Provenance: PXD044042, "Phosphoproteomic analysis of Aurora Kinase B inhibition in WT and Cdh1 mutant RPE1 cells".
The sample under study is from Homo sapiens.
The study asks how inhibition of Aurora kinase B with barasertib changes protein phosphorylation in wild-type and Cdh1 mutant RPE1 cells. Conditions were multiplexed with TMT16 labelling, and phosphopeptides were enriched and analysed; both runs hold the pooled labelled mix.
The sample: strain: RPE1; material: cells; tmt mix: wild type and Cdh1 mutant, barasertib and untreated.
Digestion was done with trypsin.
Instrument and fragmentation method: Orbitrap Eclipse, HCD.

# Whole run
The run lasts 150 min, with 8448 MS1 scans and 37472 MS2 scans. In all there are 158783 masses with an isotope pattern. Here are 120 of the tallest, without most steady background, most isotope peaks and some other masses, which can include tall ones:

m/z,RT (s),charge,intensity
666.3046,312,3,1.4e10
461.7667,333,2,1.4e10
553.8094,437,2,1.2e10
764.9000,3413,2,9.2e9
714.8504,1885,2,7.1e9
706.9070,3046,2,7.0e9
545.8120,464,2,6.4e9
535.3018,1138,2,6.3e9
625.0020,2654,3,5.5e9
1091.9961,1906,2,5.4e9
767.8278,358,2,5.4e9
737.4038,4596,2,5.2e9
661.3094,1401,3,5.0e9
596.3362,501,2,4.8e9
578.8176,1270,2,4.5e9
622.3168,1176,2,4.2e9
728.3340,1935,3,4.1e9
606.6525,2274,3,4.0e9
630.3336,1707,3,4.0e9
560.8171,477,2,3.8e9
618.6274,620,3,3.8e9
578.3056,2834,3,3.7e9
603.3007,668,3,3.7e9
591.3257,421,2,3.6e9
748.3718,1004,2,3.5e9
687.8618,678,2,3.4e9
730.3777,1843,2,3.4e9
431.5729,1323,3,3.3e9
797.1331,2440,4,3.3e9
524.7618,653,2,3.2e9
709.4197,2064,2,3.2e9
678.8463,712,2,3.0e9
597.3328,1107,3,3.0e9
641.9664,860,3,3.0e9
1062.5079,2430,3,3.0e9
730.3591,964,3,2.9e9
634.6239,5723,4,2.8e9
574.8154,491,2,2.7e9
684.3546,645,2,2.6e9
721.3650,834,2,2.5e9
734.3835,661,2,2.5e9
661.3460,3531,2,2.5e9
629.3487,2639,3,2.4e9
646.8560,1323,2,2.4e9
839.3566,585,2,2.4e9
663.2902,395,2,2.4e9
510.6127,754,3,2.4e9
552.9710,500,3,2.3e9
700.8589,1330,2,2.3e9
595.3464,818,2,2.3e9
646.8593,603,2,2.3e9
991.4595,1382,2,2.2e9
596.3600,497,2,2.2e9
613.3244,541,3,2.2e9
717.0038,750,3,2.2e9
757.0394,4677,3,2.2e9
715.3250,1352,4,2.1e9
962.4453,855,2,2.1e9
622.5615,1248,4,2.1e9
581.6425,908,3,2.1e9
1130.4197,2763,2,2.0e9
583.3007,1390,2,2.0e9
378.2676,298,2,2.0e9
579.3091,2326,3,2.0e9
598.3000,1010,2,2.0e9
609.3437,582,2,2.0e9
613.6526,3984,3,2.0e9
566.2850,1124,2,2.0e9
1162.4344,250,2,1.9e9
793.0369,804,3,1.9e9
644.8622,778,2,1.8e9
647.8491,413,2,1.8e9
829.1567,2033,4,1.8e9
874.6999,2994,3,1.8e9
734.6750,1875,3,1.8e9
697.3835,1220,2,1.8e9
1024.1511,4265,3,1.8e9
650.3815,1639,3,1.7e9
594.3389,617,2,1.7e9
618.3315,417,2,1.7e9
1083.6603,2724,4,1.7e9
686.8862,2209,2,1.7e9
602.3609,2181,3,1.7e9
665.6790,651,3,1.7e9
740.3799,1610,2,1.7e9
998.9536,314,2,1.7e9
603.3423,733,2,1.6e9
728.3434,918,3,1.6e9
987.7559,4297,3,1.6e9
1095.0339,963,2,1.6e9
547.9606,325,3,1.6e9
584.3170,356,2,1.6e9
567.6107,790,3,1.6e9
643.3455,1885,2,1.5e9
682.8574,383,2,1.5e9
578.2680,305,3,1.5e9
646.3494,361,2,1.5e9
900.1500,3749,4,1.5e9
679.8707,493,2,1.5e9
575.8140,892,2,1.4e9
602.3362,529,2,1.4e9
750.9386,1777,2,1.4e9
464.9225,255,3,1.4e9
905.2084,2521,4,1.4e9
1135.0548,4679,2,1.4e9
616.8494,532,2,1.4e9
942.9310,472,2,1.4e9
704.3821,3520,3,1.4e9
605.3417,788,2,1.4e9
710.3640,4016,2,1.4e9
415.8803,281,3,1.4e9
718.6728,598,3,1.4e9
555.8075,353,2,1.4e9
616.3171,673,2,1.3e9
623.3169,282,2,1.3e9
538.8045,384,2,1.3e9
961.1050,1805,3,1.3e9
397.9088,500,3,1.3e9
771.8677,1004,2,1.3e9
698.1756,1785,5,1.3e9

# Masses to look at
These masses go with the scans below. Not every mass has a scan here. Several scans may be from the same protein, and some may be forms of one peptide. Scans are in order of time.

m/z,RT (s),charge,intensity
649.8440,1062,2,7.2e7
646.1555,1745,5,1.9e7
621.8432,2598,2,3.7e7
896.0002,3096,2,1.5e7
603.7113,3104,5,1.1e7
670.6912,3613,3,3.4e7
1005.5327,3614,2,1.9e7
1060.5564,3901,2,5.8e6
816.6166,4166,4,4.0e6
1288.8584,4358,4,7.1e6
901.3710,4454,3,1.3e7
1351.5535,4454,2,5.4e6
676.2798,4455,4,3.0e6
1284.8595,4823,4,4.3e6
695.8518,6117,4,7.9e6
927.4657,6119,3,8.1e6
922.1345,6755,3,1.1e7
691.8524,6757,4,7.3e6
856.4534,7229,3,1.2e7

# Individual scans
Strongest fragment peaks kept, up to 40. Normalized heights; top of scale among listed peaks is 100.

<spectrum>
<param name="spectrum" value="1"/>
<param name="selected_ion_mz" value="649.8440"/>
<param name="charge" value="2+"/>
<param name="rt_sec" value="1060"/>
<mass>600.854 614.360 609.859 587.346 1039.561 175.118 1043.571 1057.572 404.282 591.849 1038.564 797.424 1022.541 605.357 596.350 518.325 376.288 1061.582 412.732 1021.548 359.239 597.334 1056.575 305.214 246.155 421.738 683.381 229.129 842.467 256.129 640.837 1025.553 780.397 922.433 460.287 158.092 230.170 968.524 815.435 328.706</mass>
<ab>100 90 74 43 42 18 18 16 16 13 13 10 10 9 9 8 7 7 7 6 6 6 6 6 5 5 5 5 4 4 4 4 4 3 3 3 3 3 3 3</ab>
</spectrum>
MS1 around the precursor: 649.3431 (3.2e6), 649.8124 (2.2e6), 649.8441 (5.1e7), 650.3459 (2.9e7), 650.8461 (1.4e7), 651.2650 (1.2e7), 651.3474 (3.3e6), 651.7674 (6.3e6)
Fragment ions:
y1 175.118
y2 246.155
y3 359.239
y4 460.287
y6 614.360
b1 404.282
b2 518.325
y1-17 158.092
y2-17 229.129
y6-18 596.350
y6-17 597.334
y7-98 683.381
y8-98 797.424
b3-98 587.346
b6-98 842.467
b6-18 922.433
a1 376.288
precursor-98(2+) 600.854
precursor-18(2+) 640.837
internal-PGT 256.129
tag ion 305.214
Sequence: [+304.2071]-VNS[+79.9663]PGTLAR [0.99]
Protein: Smoothelin (SMTN, P53814)

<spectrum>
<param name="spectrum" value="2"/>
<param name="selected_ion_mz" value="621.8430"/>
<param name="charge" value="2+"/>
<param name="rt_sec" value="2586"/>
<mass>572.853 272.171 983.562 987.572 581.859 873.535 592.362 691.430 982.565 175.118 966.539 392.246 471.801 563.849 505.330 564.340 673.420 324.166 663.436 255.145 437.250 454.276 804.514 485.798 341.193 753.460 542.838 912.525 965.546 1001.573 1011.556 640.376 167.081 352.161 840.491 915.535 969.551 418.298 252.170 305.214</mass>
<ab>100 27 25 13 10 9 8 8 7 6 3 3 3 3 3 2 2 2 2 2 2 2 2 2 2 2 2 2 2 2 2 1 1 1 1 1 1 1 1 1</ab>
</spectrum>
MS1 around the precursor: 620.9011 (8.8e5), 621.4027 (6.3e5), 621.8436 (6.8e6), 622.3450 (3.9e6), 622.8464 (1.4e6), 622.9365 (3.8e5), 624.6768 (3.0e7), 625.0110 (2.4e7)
Fragment ions:
y1 175.118
y2 272.171
b1 392.246
b2 505.330
b3 592.362
b4 691.430
b5 804.514
y2-17 255.145
y3-98 341.193
y4-98 454.276
y6-98 640.376
y7-98 753.460
b4-18 673.420
b6-98 873.535
a4 663.436
precursor-98(2+) 572.853
tag ion 305.214
Sequence: [+304.2071]-SLSVLS[+79.9663]PR [0.99]
Protein: Smoothelin (SMTN, P53814)

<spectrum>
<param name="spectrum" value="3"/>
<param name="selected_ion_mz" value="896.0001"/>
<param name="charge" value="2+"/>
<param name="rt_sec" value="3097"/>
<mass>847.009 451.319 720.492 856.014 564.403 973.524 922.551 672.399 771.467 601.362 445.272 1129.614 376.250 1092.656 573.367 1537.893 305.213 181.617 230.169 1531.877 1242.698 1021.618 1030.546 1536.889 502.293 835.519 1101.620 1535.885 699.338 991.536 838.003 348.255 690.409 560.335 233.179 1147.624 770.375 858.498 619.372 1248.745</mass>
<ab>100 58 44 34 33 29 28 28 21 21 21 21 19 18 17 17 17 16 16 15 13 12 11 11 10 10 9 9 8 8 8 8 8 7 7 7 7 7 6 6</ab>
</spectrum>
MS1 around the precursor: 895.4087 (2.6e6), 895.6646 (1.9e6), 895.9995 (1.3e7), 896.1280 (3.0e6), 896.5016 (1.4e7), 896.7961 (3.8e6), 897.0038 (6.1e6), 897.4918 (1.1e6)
Fragment ions:
y1 451.319
y2 564.403
y4 720.492
y5 835.519
y6 922.551
y7 1021.618
y8 1092.656
y10 1248.745
b1 376.250
b4 699.338
b5 770.375
b2-98 445.272
b3-98 502.293
b4-98 601.362
b5-98 672.399
b6-98 771.467
b7-98 858.498
b8-98 973.524
b9-98 1030.546
b10-98 1129.614
b11-98 1242.698
a1 348.255
precursor-98(2+) 847.009
tag ion 305.213
Sequence: [+304.2071]-AS[+79.9663]GVAVSDGVIK[+304.2071] [0.99]
Protein: Cofilin-1 (CFL1, P23528)

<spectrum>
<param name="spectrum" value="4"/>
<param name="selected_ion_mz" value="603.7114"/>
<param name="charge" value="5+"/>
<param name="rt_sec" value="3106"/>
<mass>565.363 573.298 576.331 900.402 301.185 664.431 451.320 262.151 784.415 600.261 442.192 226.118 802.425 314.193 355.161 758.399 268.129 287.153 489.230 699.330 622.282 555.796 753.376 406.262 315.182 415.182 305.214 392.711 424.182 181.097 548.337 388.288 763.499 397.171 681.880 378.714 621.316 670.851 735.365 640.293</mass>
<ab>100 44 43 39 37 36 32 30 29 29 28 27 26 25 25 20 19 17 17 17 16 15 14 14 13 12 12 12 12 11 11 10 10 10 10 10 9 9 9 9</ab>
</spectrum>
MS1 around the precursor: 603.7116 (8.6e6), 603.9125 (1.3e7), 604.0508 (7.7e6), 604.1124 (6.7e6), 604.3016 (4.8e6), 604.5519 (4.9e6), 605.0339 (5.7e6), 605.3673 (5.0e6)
Fragment ions:
y1 451.320
y2 565.363
y3 664.431
y4 763.499
y10(2+) 681.880
b1 406.262
b5 900.402
y2-17 548.337
b3-98 576.331
b5-98 802.425
internal-EPQ 355.161
internal-ESPT 415.182
internal-PQES 442.192
internal-PSTEGQ 600.261
internal-PQESPT 640.293
tag ion 305.214
Sequence: [+304.2071]-TTS[+79.9663]PEPQESPTLPSTEGQVVNK[+304.2071] [0.80]; [+304.2071]-TT[+79.9663]SPEPQESPTLPSTEGQVVNK[+304.2071] [0.10]
Too few site-determining ions to place the modification firmly.
Protein: Smoothelin (SMTN, P53814)

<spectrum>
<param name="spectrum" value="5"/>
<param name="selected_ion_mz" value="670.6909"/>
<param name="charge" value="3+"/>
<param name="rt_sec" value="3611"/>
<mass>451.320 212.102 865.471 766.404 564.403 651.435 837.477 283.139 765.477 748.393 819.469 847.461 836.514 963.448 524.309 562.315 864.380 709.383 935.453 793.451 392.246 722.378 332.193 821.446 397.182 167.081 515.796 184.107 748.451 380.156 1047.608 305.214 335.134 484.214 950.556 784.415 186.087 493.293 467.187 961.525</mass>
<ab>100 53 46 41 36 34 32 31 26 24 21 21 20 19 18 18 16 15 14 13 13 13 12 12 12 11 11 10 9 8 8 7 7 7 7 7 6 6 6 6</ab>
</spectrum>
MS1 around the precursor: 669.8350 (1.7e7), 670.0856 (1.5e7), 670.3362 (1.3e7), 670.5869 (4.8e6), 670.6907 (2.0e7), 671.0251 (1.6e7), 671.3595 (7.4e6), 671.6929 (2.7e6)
Fragment ions:
y1 451.320
y2 564.403
y3 651.435
y4 765.477
y5 836.514
y6 950.556
y7 1047.608
y7(2+) 524.309
b1 392.246
b2 493.293
b5 864.380
b6 963.448
y4-17 748.451
y7-17(2+) 515.796
b3-98 562.315
b4-98 709.383
b5-98 766.404
b6-98 865.471
a6 935.453
internal-PN-28 184.107
internal-NA 186.087
internal-PN 212.102
internal-PNA 283.139
internal-PNAN 397.182
internal-PNANS 484.214
tag ion 305.214
Sequence: [+304.2071]-STS[+79.9663]FGVPNANSIK[+304.2071] [0.98]
Protein: Smoothelin (SMTN, P53814)

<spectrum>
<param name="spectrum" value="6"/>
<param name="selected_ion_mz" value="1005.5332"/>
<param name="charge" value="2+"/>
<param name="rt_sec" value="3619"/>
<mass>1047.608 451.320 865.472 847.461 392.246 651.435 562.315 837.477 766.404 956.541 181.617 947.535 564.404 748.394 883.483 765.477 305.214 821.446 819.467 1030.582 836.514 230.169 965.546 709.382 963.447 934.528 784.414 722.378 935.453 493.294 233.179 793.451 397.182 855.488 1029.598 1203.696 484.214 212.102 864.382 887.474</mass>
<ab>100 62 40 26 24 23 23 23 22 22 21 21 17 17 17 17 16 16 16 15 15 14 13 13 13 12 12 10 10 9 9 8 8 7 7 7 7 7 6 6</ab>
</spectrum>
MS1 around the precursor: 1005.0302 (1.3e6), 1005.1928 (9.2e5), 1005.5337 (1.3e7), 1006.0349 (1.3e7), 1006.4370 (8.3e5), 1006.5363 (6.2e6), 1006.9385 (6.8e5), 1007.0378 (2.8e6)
Same neutral mass as scan 5, at another charge and at about the same time. The peaks in common include that scan's b5, b6, y1, y2, y3, y4, y5 and y7.
Fragment ions:
y1 451.320
y2 564.404
y3 651.435
y4 765.477
y5 836.514
y7 1047.608
y9 1203.696
b1 392.246
b2 493.294
b5 864.382
b6 963.447
y7-18 1029.598
y7-17 1030.582
b3-98 562.315
b4-98 709.382
b5-98 766.404
b6-98 865.472
a6 935.453
precursor-98(2+) 956.541
internal-PN 212.102
internal-PNAN 397.182
internal-PNANS 484.214
tag ion 305.214
Sequence: [+304.2071]-STS[+79.9663]FGVPNANSIK[+304.2071] [0.98]
Protein: Smoothelin (SMTN, P53814)

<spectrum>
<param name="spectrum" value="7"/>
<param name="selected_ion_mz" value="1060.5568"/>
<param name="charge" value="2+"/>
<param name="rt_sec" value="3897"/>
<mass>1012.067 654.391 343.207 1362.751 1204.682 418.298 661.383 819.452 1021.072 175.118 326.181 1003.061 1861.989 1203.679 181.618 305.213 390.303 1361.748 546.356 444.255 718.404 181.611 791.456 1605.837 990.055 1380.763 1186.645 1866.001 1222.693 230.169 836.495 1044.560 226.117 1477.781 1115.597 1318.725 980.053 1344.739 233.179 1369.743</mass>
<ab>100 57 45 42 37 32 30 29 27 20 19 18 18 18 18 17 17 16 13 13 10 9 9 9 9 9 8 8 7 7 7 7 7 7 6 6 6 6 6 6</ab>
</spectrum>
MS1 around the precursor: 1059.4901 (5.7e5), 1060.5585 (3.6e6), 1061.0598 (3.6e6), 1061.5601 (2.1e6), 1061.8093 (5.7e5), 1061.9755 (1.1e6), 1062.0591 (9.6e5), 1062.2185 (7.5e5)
Fragment ions:
y1 175.118
y3 343.207
y4 444.255
y6 654.391
b1 418.298
b2 546.356
b3 661.383
b4 718.404
b5 819.452
b7 1044.560
b8 1115.597
b9 1186.645
y3-17 326.181
y8-98 836.495
y12-98 1203.679
y14-98 1361.748
a1 390.303
a5 791.456
internal-PQ 226.117
tag ion 305.213
Sequence: [+304.2071]-LQDGTPQAALS[+79.9663]PLTPAR [0.99]
Protein: Smoothelin (SMTN, P53814)

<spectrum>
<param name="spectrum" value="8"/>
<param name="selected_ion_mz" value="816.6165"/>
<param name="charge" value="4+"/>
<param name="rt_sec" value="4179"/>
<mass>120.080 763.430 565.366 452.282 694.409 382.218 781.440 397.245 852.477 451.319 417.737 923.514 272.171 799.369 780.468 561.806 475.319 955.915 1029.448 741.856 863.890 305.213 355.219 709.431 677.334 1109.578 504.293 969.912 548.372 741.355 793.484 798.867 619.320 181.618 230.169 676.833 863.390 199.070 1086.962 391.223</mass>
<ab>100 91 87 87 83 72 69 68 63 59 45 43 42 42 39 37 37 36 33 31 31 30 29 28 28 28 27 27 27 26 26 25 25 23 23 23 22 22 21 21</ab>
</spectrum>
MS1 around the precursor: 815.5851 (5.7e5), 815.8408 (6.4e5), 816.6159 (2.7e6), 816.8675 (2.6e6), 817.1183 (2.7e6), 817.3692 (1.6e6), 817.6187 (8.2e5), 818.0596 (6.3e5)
Fragment ions:
y1 451.319
y4 793.484
y4(2+) 397.245
y6(2+) 504.293
y7(2+) 561.806
y8(2+) 619.320
y9(2+) 676.833
y10(2+) 741.355
y11(2+) 798.867
y12(2+) 863.390
b1 452.282
b2 565.366
b3 694.409
b4 781.440
b5 852.477
b6 923.514
b8 1109.578
b4-18 763.430
Imm-F 120.080
tag ion 305.213
y9(2+) 13C 677.334
y10(2+) 13C 741.856
y11(2+) 13C 799.369
y12(2+) 13C 863.890
Sequence: [+304.2071]-FLESAAADFS[+79.9663]DEDEDDDVDGREK[+304.2071] [0.99]
Protein: Striatin (STRN, O43815)

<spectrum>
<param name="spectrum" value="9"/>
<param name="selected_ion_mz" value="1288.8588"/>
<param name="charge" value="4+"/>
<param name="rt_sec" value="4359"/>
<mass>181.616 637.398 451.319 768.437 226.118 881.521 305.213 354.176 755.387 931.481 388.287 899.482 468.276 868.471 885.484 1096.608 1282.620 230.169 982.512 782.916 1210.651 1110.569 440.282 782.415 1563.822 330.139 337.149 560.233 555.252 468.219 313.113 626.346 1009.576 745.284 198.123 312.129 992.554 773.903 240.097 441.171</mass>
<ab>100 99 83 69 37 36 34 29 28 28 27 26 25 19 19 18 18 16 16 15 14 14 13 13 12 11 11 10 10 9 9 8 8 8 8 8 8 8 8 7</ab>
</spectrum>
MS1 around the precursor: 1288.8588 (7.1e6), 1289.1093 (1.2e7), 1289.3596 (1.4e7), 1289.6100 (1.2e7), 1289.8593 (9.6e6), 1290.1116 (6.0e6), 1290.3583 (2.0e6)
Fragment ions:
y1 451.319
y2 637.398
y3 768.437
y4 881.521
y5 1009.576
y6 1096.608
y7 1210.651
y10 1563.822
y10(2+) 782.415
b1 468.276
b3 626.346
b4 755.387
b5 868.471
b6 982.512
b7 1110.569
b9 1282.620
b11(2+) 931.481
y5-17 992.554
y10-17(2+) 773.903
a1 440.282
internal-QP-28 198.123
internal-QP 226.118
internal-QNS-18 312.129
internal-QNS 330.139
internal-QPQ 354.176
internal-PQQN 468.219
internal-PQQNS 555.252
internal-PPSYD 560.233
tag ion 305.213
y10(2+) 13C 782.916
Sequence: [+304.2071]-YGTELNQGDM[+15.9949]K[+304.2071]PPSYDS[+79.9663]DEGNETEVQPQQNSQLMWK[+304.2071] [0.35]; [+304.2071]-YGTELNQGDM[+15.9949]K[+304.2071]PPS[+79.9663]YDSDEGNETEVQPQQNSQLMWK[+304.2071] [0.30]; [+304.2071]-YGTELNQGDM[+15.9949]K[+304.2071]PPSYDSDEGNET[+79.9663]EVQPQQNSQLMWK[+304.2071] [0.15]; [+304.2071]-YGTELNQGDM[+15.9949]K[+304.2071]PPSY[+79.9663]DSDEGNETEVQPQQNSQLMWK[+304.2071] [0.05]
Too few site-determining ions to place the modification firmly.
Protein: Striatin (STRN, O43815)

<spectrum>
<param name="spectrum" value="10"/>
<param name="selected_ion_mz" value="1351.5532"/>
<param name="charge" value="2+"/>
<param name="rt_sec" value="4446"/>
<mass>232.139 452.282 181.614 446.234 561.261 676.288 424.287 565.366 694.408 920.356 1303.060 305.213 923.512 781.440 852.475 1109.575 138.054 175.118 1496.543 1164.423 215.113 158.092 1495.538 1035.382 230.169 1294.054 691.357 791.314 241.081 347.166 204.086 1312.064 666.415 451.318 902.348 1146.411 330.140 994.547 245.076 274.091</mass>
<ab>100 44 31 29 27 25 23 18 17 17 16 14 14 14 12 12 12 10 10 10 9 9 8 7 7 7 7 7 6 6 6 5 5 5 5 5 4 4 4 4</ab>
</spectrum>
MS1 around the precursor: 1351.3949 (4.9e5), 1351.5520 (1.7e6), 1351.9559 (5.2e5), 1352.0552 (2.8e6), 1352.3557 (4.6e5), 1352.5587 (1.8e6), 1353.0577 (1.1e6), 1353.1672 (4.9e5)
Compared with scan 8, this peptide measures about 561.35 Da lighter. Shared peaks include scan 8's b1, b2, b3, b4, b5, b6 and b8. Moved by the same mass: that scan's y4 to 232.139 (y2 here).
Fragment ions:
y1 175.118
y2 232.139
y3 347.166
y4 446.234
y5 561.261
y6 676.288
y7 791.314
y8 920.356
y9 1035.382
y10 1164.423
b1 452.282
b2 565.366
b3 694.408
b4 781.440
b5 852.475
b6 923.512
b7 994.547
b8 1109.575
y1-17 158.092
y2-17 215.113
y3-17 330.140
y8-18 902.348
y10-18 1146.411
y13-98 1495.538
a1 424.287
a3 666.415
internal-DE 245.076
tag ion 305.213
y13-98 13C 1496.543
Sequence: [+304.2071]-FLESAAADFS[+79.9663]DEDEDDDVDGR [0.99]
Protein: Striatin (STRN, O43815)

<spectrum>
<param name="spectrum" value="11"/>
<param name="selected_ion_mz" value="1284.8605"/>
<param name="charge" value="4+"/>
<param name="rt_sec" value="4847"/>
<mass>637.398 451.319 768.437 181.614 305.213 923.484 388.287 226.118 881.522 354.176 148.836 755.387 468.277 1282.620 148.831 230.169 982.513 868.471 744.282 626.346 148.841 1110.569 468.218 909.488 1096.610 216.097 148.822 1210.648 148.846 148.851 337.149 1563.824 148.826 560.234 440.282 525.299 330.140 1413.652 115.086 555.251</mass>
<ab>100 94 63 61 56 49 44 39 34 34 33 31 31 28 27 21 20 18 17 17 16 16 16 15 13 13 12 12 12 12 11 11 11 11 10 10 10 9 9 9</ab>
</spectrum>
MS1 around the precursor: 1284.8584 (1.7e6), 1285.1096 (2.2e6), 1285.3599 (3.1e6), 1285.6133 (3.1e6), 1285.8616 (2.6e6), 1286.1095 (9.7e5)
Fragment ions:
y1 451.319
y2 637.398
y3 768.437
y4 881.522
y6 1096.610
y7 1210.648
y10 1563.824
b1 468.277
b2 525.299
b3 626.346
b4 755.387
b5 868.471
b6 982.513
b7 1110.569
b9 1282.620
b10 1413.652
b11(2+) 923.484
a1 440.282
internal-SQ 216.097
internal-QP 226.118
internal-QNS 330.140
internal-QPQ 354.176
internal-PQQN 468.218
internal-PQQNS 555.251
internal-PPSYD 560.234
tag ion 305.213
Sequence: [+304.2071]-YGTELNQGDMK[+304.2071]PPSYDS[+79.9663]DEGNETEVQPQQNSQLMWK[+304.2071] [0.30]; [+304.2071]-YGTELNQGDMK[+304.2071]PPS[+79.9663]YDSDEGNETEVQPQQNSQLMWK[+304.2071] [0.30]; [+304.2071]-YGTELNQGDMK[+304.2071]PPSYDSDEGNET[+79.9663]EVQPQQNSQLMWK[+304.2071] [0.15]; [+304.2071]-YGTELNQGDMK[+304.2071]PPSY[+79.9663]DSDEGNETEVQPQQNSQLMWK[+304.2071] [0.10]
Too few site-determining ions to place the modification firmly.
Protein: Striatin (STRN, O43815)

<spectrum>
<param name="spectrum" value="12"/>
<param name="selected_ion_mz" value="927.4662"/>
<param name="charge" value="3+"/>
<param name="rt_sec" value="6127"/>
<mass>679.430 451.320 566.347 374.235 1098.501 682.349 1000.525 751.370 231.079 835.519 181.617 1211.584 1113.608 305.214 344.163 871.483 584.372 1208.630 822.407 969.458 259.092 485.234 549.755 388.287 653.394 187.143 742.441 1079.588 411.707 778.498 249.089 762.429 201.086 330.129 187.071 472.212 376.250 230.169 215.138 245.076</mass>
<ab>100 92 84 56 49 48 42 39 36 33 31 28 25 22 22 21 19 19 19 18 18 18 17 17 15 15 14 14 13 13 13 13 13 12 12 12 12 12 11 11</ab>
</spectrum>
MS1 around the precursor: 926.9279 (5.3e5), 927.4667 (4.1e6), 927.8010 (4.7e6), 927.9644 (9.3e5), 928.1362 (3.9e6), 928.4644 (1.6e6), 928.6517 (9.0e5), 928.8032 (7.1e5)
Fragment ions:
y1 451.320
y2 566.347
y3 679.430
y4 778.498
y5 835.519
y7 1079.588
y8 1208.630
b1 472.212
b3 682.349
b6 969.458
b7 1098.501
b8 1211.584
b3-98 584.372
b4-18 751.370
b5-98 742.441
b5-18 822.407
b6-98 871.483
b7-98 1000.525
b8-98 1113.608
internal-EG 187.071
internal-TI-28 187.143
internal-AE 201.086
internal-TI 215.138
internal-M[+15.9949]T-18 231.079
internal-ED 245.076
internal-M[+15.9949]T 249.089
internal-EE 259.092
internal-AEE 330.129
tag ion 305.214
Sequence: [+304.2071]-S[+79.9663]PLSAEELM[+15.9949]TIEDEGVLDK[+304.2071] [0.99]
Protein: Smoothelin (SMTN, P53814)

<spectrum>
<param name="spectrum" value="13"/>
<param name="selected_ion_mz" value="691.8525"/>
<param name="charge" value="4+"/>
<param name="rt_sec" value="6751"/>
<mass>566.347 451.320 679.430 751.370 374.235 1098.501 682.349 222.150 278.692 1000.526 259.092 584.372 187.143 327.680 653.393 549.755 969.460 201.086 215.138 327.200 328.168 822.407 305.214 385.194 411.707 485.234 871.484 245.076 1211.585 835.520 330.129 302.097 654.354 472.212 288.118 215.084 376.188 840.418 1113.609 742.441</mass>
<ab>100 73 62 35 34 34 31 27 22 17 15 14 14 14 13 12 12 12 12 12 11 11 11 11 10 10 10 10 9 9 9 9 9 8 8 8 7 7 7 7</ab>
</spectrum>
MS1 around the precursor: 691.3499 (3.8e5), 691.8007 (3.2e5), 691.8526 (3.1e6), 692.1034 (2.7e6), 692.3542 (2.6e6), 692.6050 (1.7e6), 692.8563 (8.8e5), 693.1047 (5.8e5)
Against scan 12, the neutral mass is about 16.00 Da lighter. The peaks in common include scan 12's b3, b6, b7, b8, y1, y2, y3 and y5.
Fragment ions:
y1 451.320
y2 566.347
y3 679.430
y5 835.520
b1 472.212
b3 682.349
b5 840.418
b6 969.460
b7 1098.501
b8 1211.585
b3-98 584.372
b4-18 751.370
b5-98 742.441
b5-18 822.407
b6-98 871.484
b7-98 1000.526
b8-98 1113.609
a3 654.354
internal-TI-28 187.143
internal-AE 201.086
internal-TI 215.138
internal-ED 245.076
internal-EE 259.092
internal-SAE 288.118
internal-DEG 302.097
internal-AEE 330.129
tag ion 305.214
Sequence: [+304.2071]-S[+79.9663]PLSAEELMTIEDEGVLDK[+304.2071] [0.99]
Protein: Smoothelin (SMTN, P53814)

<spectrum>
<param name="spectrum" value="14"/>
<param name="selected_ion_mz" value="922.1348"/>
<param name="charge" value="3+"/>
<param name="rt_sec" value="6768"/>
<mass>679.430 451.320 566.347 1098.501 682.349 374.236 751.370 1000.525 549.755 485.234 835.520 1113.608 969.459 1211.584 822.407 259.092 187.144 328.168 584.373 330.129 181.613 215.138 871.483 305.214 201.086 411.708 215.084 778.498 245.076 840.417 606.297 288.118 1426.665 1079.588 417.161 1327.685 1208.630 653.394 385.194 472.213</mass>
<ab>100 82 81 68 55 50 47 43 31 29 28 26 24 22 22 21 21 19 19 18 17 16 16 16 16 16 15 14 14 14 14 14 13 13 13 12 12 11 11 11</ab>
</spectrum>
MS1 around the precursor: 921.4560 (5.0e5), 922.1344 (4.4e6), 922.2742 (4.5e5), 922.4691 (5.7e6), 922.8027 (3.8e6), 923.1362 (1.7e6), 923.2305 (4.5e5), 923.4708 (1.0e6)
The same neutral mass as scan 13, in a different charge state and at about the same time. Shared peaks include that scan's b5, b6, b7, b8, y1, y2, y3 and y5.
Fragment ions:
y1 451.320
y2 566.347
y3 679.430
y4 778.498
y5 835.520
y7 1079.588
y8 1208.630
b1 472.213
b3 682.349
b5 840.417
b6 969.459
b7 1098.501
b8 1211.584
b3-98 584.373
b4-18 751.370
b5-18 822.407
b6-98 871.483
b7-98 1000.525
b8-98 1113.608
internal-TI-28 187.144
internal-AE 201.086
internal-TI 215.138
internal-ED 245.076
internal-EE 259.092
internal-SAE 288.118
internal-AEE 330.129
internal-SAEE 417.161
tag ion 305.214
Sequence: [+304.2071]-S[+79.9663]PLSAEELMTIEDEGVLDK[+304.2071] [0.99]
Protein: Smoothelin (SMTN, P53814)

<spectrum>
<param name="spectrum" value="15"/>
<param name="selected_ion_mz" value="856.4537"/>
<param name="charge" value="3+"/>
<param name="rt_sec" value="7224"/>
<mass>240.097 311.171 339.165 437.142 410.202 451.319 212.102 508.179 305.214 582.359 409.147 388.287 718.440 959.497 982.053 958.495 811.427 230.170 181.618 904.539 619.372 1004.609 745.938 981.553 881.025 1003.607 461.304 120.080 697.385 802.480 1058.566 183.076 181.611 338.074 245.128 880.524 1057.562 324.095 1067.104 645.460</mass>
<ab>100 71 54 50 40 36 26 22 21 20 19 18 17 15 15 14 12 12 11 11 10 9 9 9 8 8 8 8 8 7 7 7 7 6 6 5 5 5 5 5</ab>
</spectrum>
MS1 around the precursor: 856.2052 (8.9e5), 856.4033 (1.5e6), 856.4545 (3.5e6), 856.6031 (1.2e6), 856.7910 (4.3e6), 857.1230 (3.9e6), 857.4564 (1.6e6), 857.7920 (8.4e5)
Fragment ions:
y1 451.319
y2 582.359
y3 697.385
y4 811.427
y5 958.495
y6 1057.562
b3 338.074
b4 437.142
b5 508.179
b2-98 183.076
b3-98 240.097
b4-98 339.165
b5-98 410.202
a4 409.147
internal-S[+79.9663]GV 324.095
internal-VIK[+304.2071] 645.460
Imm-F 120.080
tag ion 305.214
y5 13C 959.497
Sequence: [+42.0106]-AS[+79.9663]GVAVSDGVIK[+304.2071]VFNDMK[+304.2071] [0.99]
Protein: Cofilin-1 (CFL1, P23528)

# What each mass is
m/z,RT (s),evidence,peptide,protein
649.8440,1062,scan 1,[+304.2071]-VNS[+79.9663]PGTLAR,SMTN
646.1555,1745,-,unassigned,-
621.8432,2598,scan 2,[+304.2071]-SLSVLS[+79.9663]PR,SMTN
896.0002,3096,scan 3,[+304.2071]-AS[+79.9663]GVAVSDGVIK[+304.2071],CFL1
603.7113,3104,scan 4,[+304.2071]-TTS[+79.9663]PEPQESPTLPSTEGQVVNK[+304.2071] (site uncertain),SMTN
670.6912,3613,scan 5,[+304.2071]-STS[+79.9663]FGVPNANSIK[+304.2071],SMTN
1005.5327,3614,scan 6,[+304.2071]-STS[+79.9663]FGVPNANSIK[+304.2071],SMTN
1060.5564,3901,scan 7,[+304.2071]-LQDGTPQAALS[+79.9663]PLTPAR,SMTN
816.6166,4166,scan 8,[+304.2071]-FLESAAADFS[+79.9663]DEDEDDDVDGREK[+304.2071],STRN
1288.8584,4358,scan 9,[+304.2071]-YGTELNQGDM[+15.9949]K[+304.2071]PPSYDS[+79.9663]DEGNETEVQPQQNSQLMWK[+304.2071] (site uncertain),STRN
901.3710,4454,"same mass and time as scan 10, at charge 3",[+304.2071]-FLESAAADFS[+79.9663]DEDEDDDVDGR,STRN
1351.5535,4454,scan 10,[+304.2071]-FLESAAADFS[+79.9663]DEDEDDDVDGR,STRN
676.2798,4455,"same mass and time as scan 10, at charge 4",[+304.2071]-FLESAAADFS[+79.9663]DEDEDDDVDGR,STRN
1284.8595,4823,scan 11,[+304.2071]-YGTELNQGDMK[+304.2071]PPSYDS[+79.9663]DEGNETEVQPQQNSQLMWK[+304.2071] (site uncertain),STRN
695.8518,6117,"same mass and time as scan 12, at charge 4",[+304.2071]-S[+79.9663]PLSAEELM[+15.9949]TIEDEGVLDK[+304.2071],SMTN
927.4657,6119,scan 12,[+304.2071]-S[+79.9663]PLSAEELM[+15.9949]TIEDEGVLDK[+304.2071],SMTN
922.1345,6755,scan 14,[+304.2071]-S[+79.9663]PLSAEELMTIEDEGVLDK[+304.2071],SMTN
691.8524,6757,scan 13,[+304.2071]-S[+79.9663]PLSAEELMTIEDEGVLDK[+304.2071],SMTN
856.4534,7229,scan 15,[+42.0106]-AS[+79.9663]GVAVSDGVIK[+304.2071]VFNDMK[+304.2071],CFL1

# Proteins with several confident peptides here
- Scans 1, 2, 4, 5, 6, 7, 12, 13 and 14: 6 peptides of Smoothelin (SMTN, P53814). These scans cover residues 243-264, 299-306, 347-363, 512-520, 576-594 and 790-802 of its 917 residues.
- Scans 3 and 15: 2 peptides of Cofilin-1 (CFL1, P23528). These scans cover residues 2-19 of its 166 residues.
- Scans 8, 9, 10 and 11: 3 peptides of Striatin (STRN, O43815). These scans cover residues 121-156 and 236-258 of its 780 residues.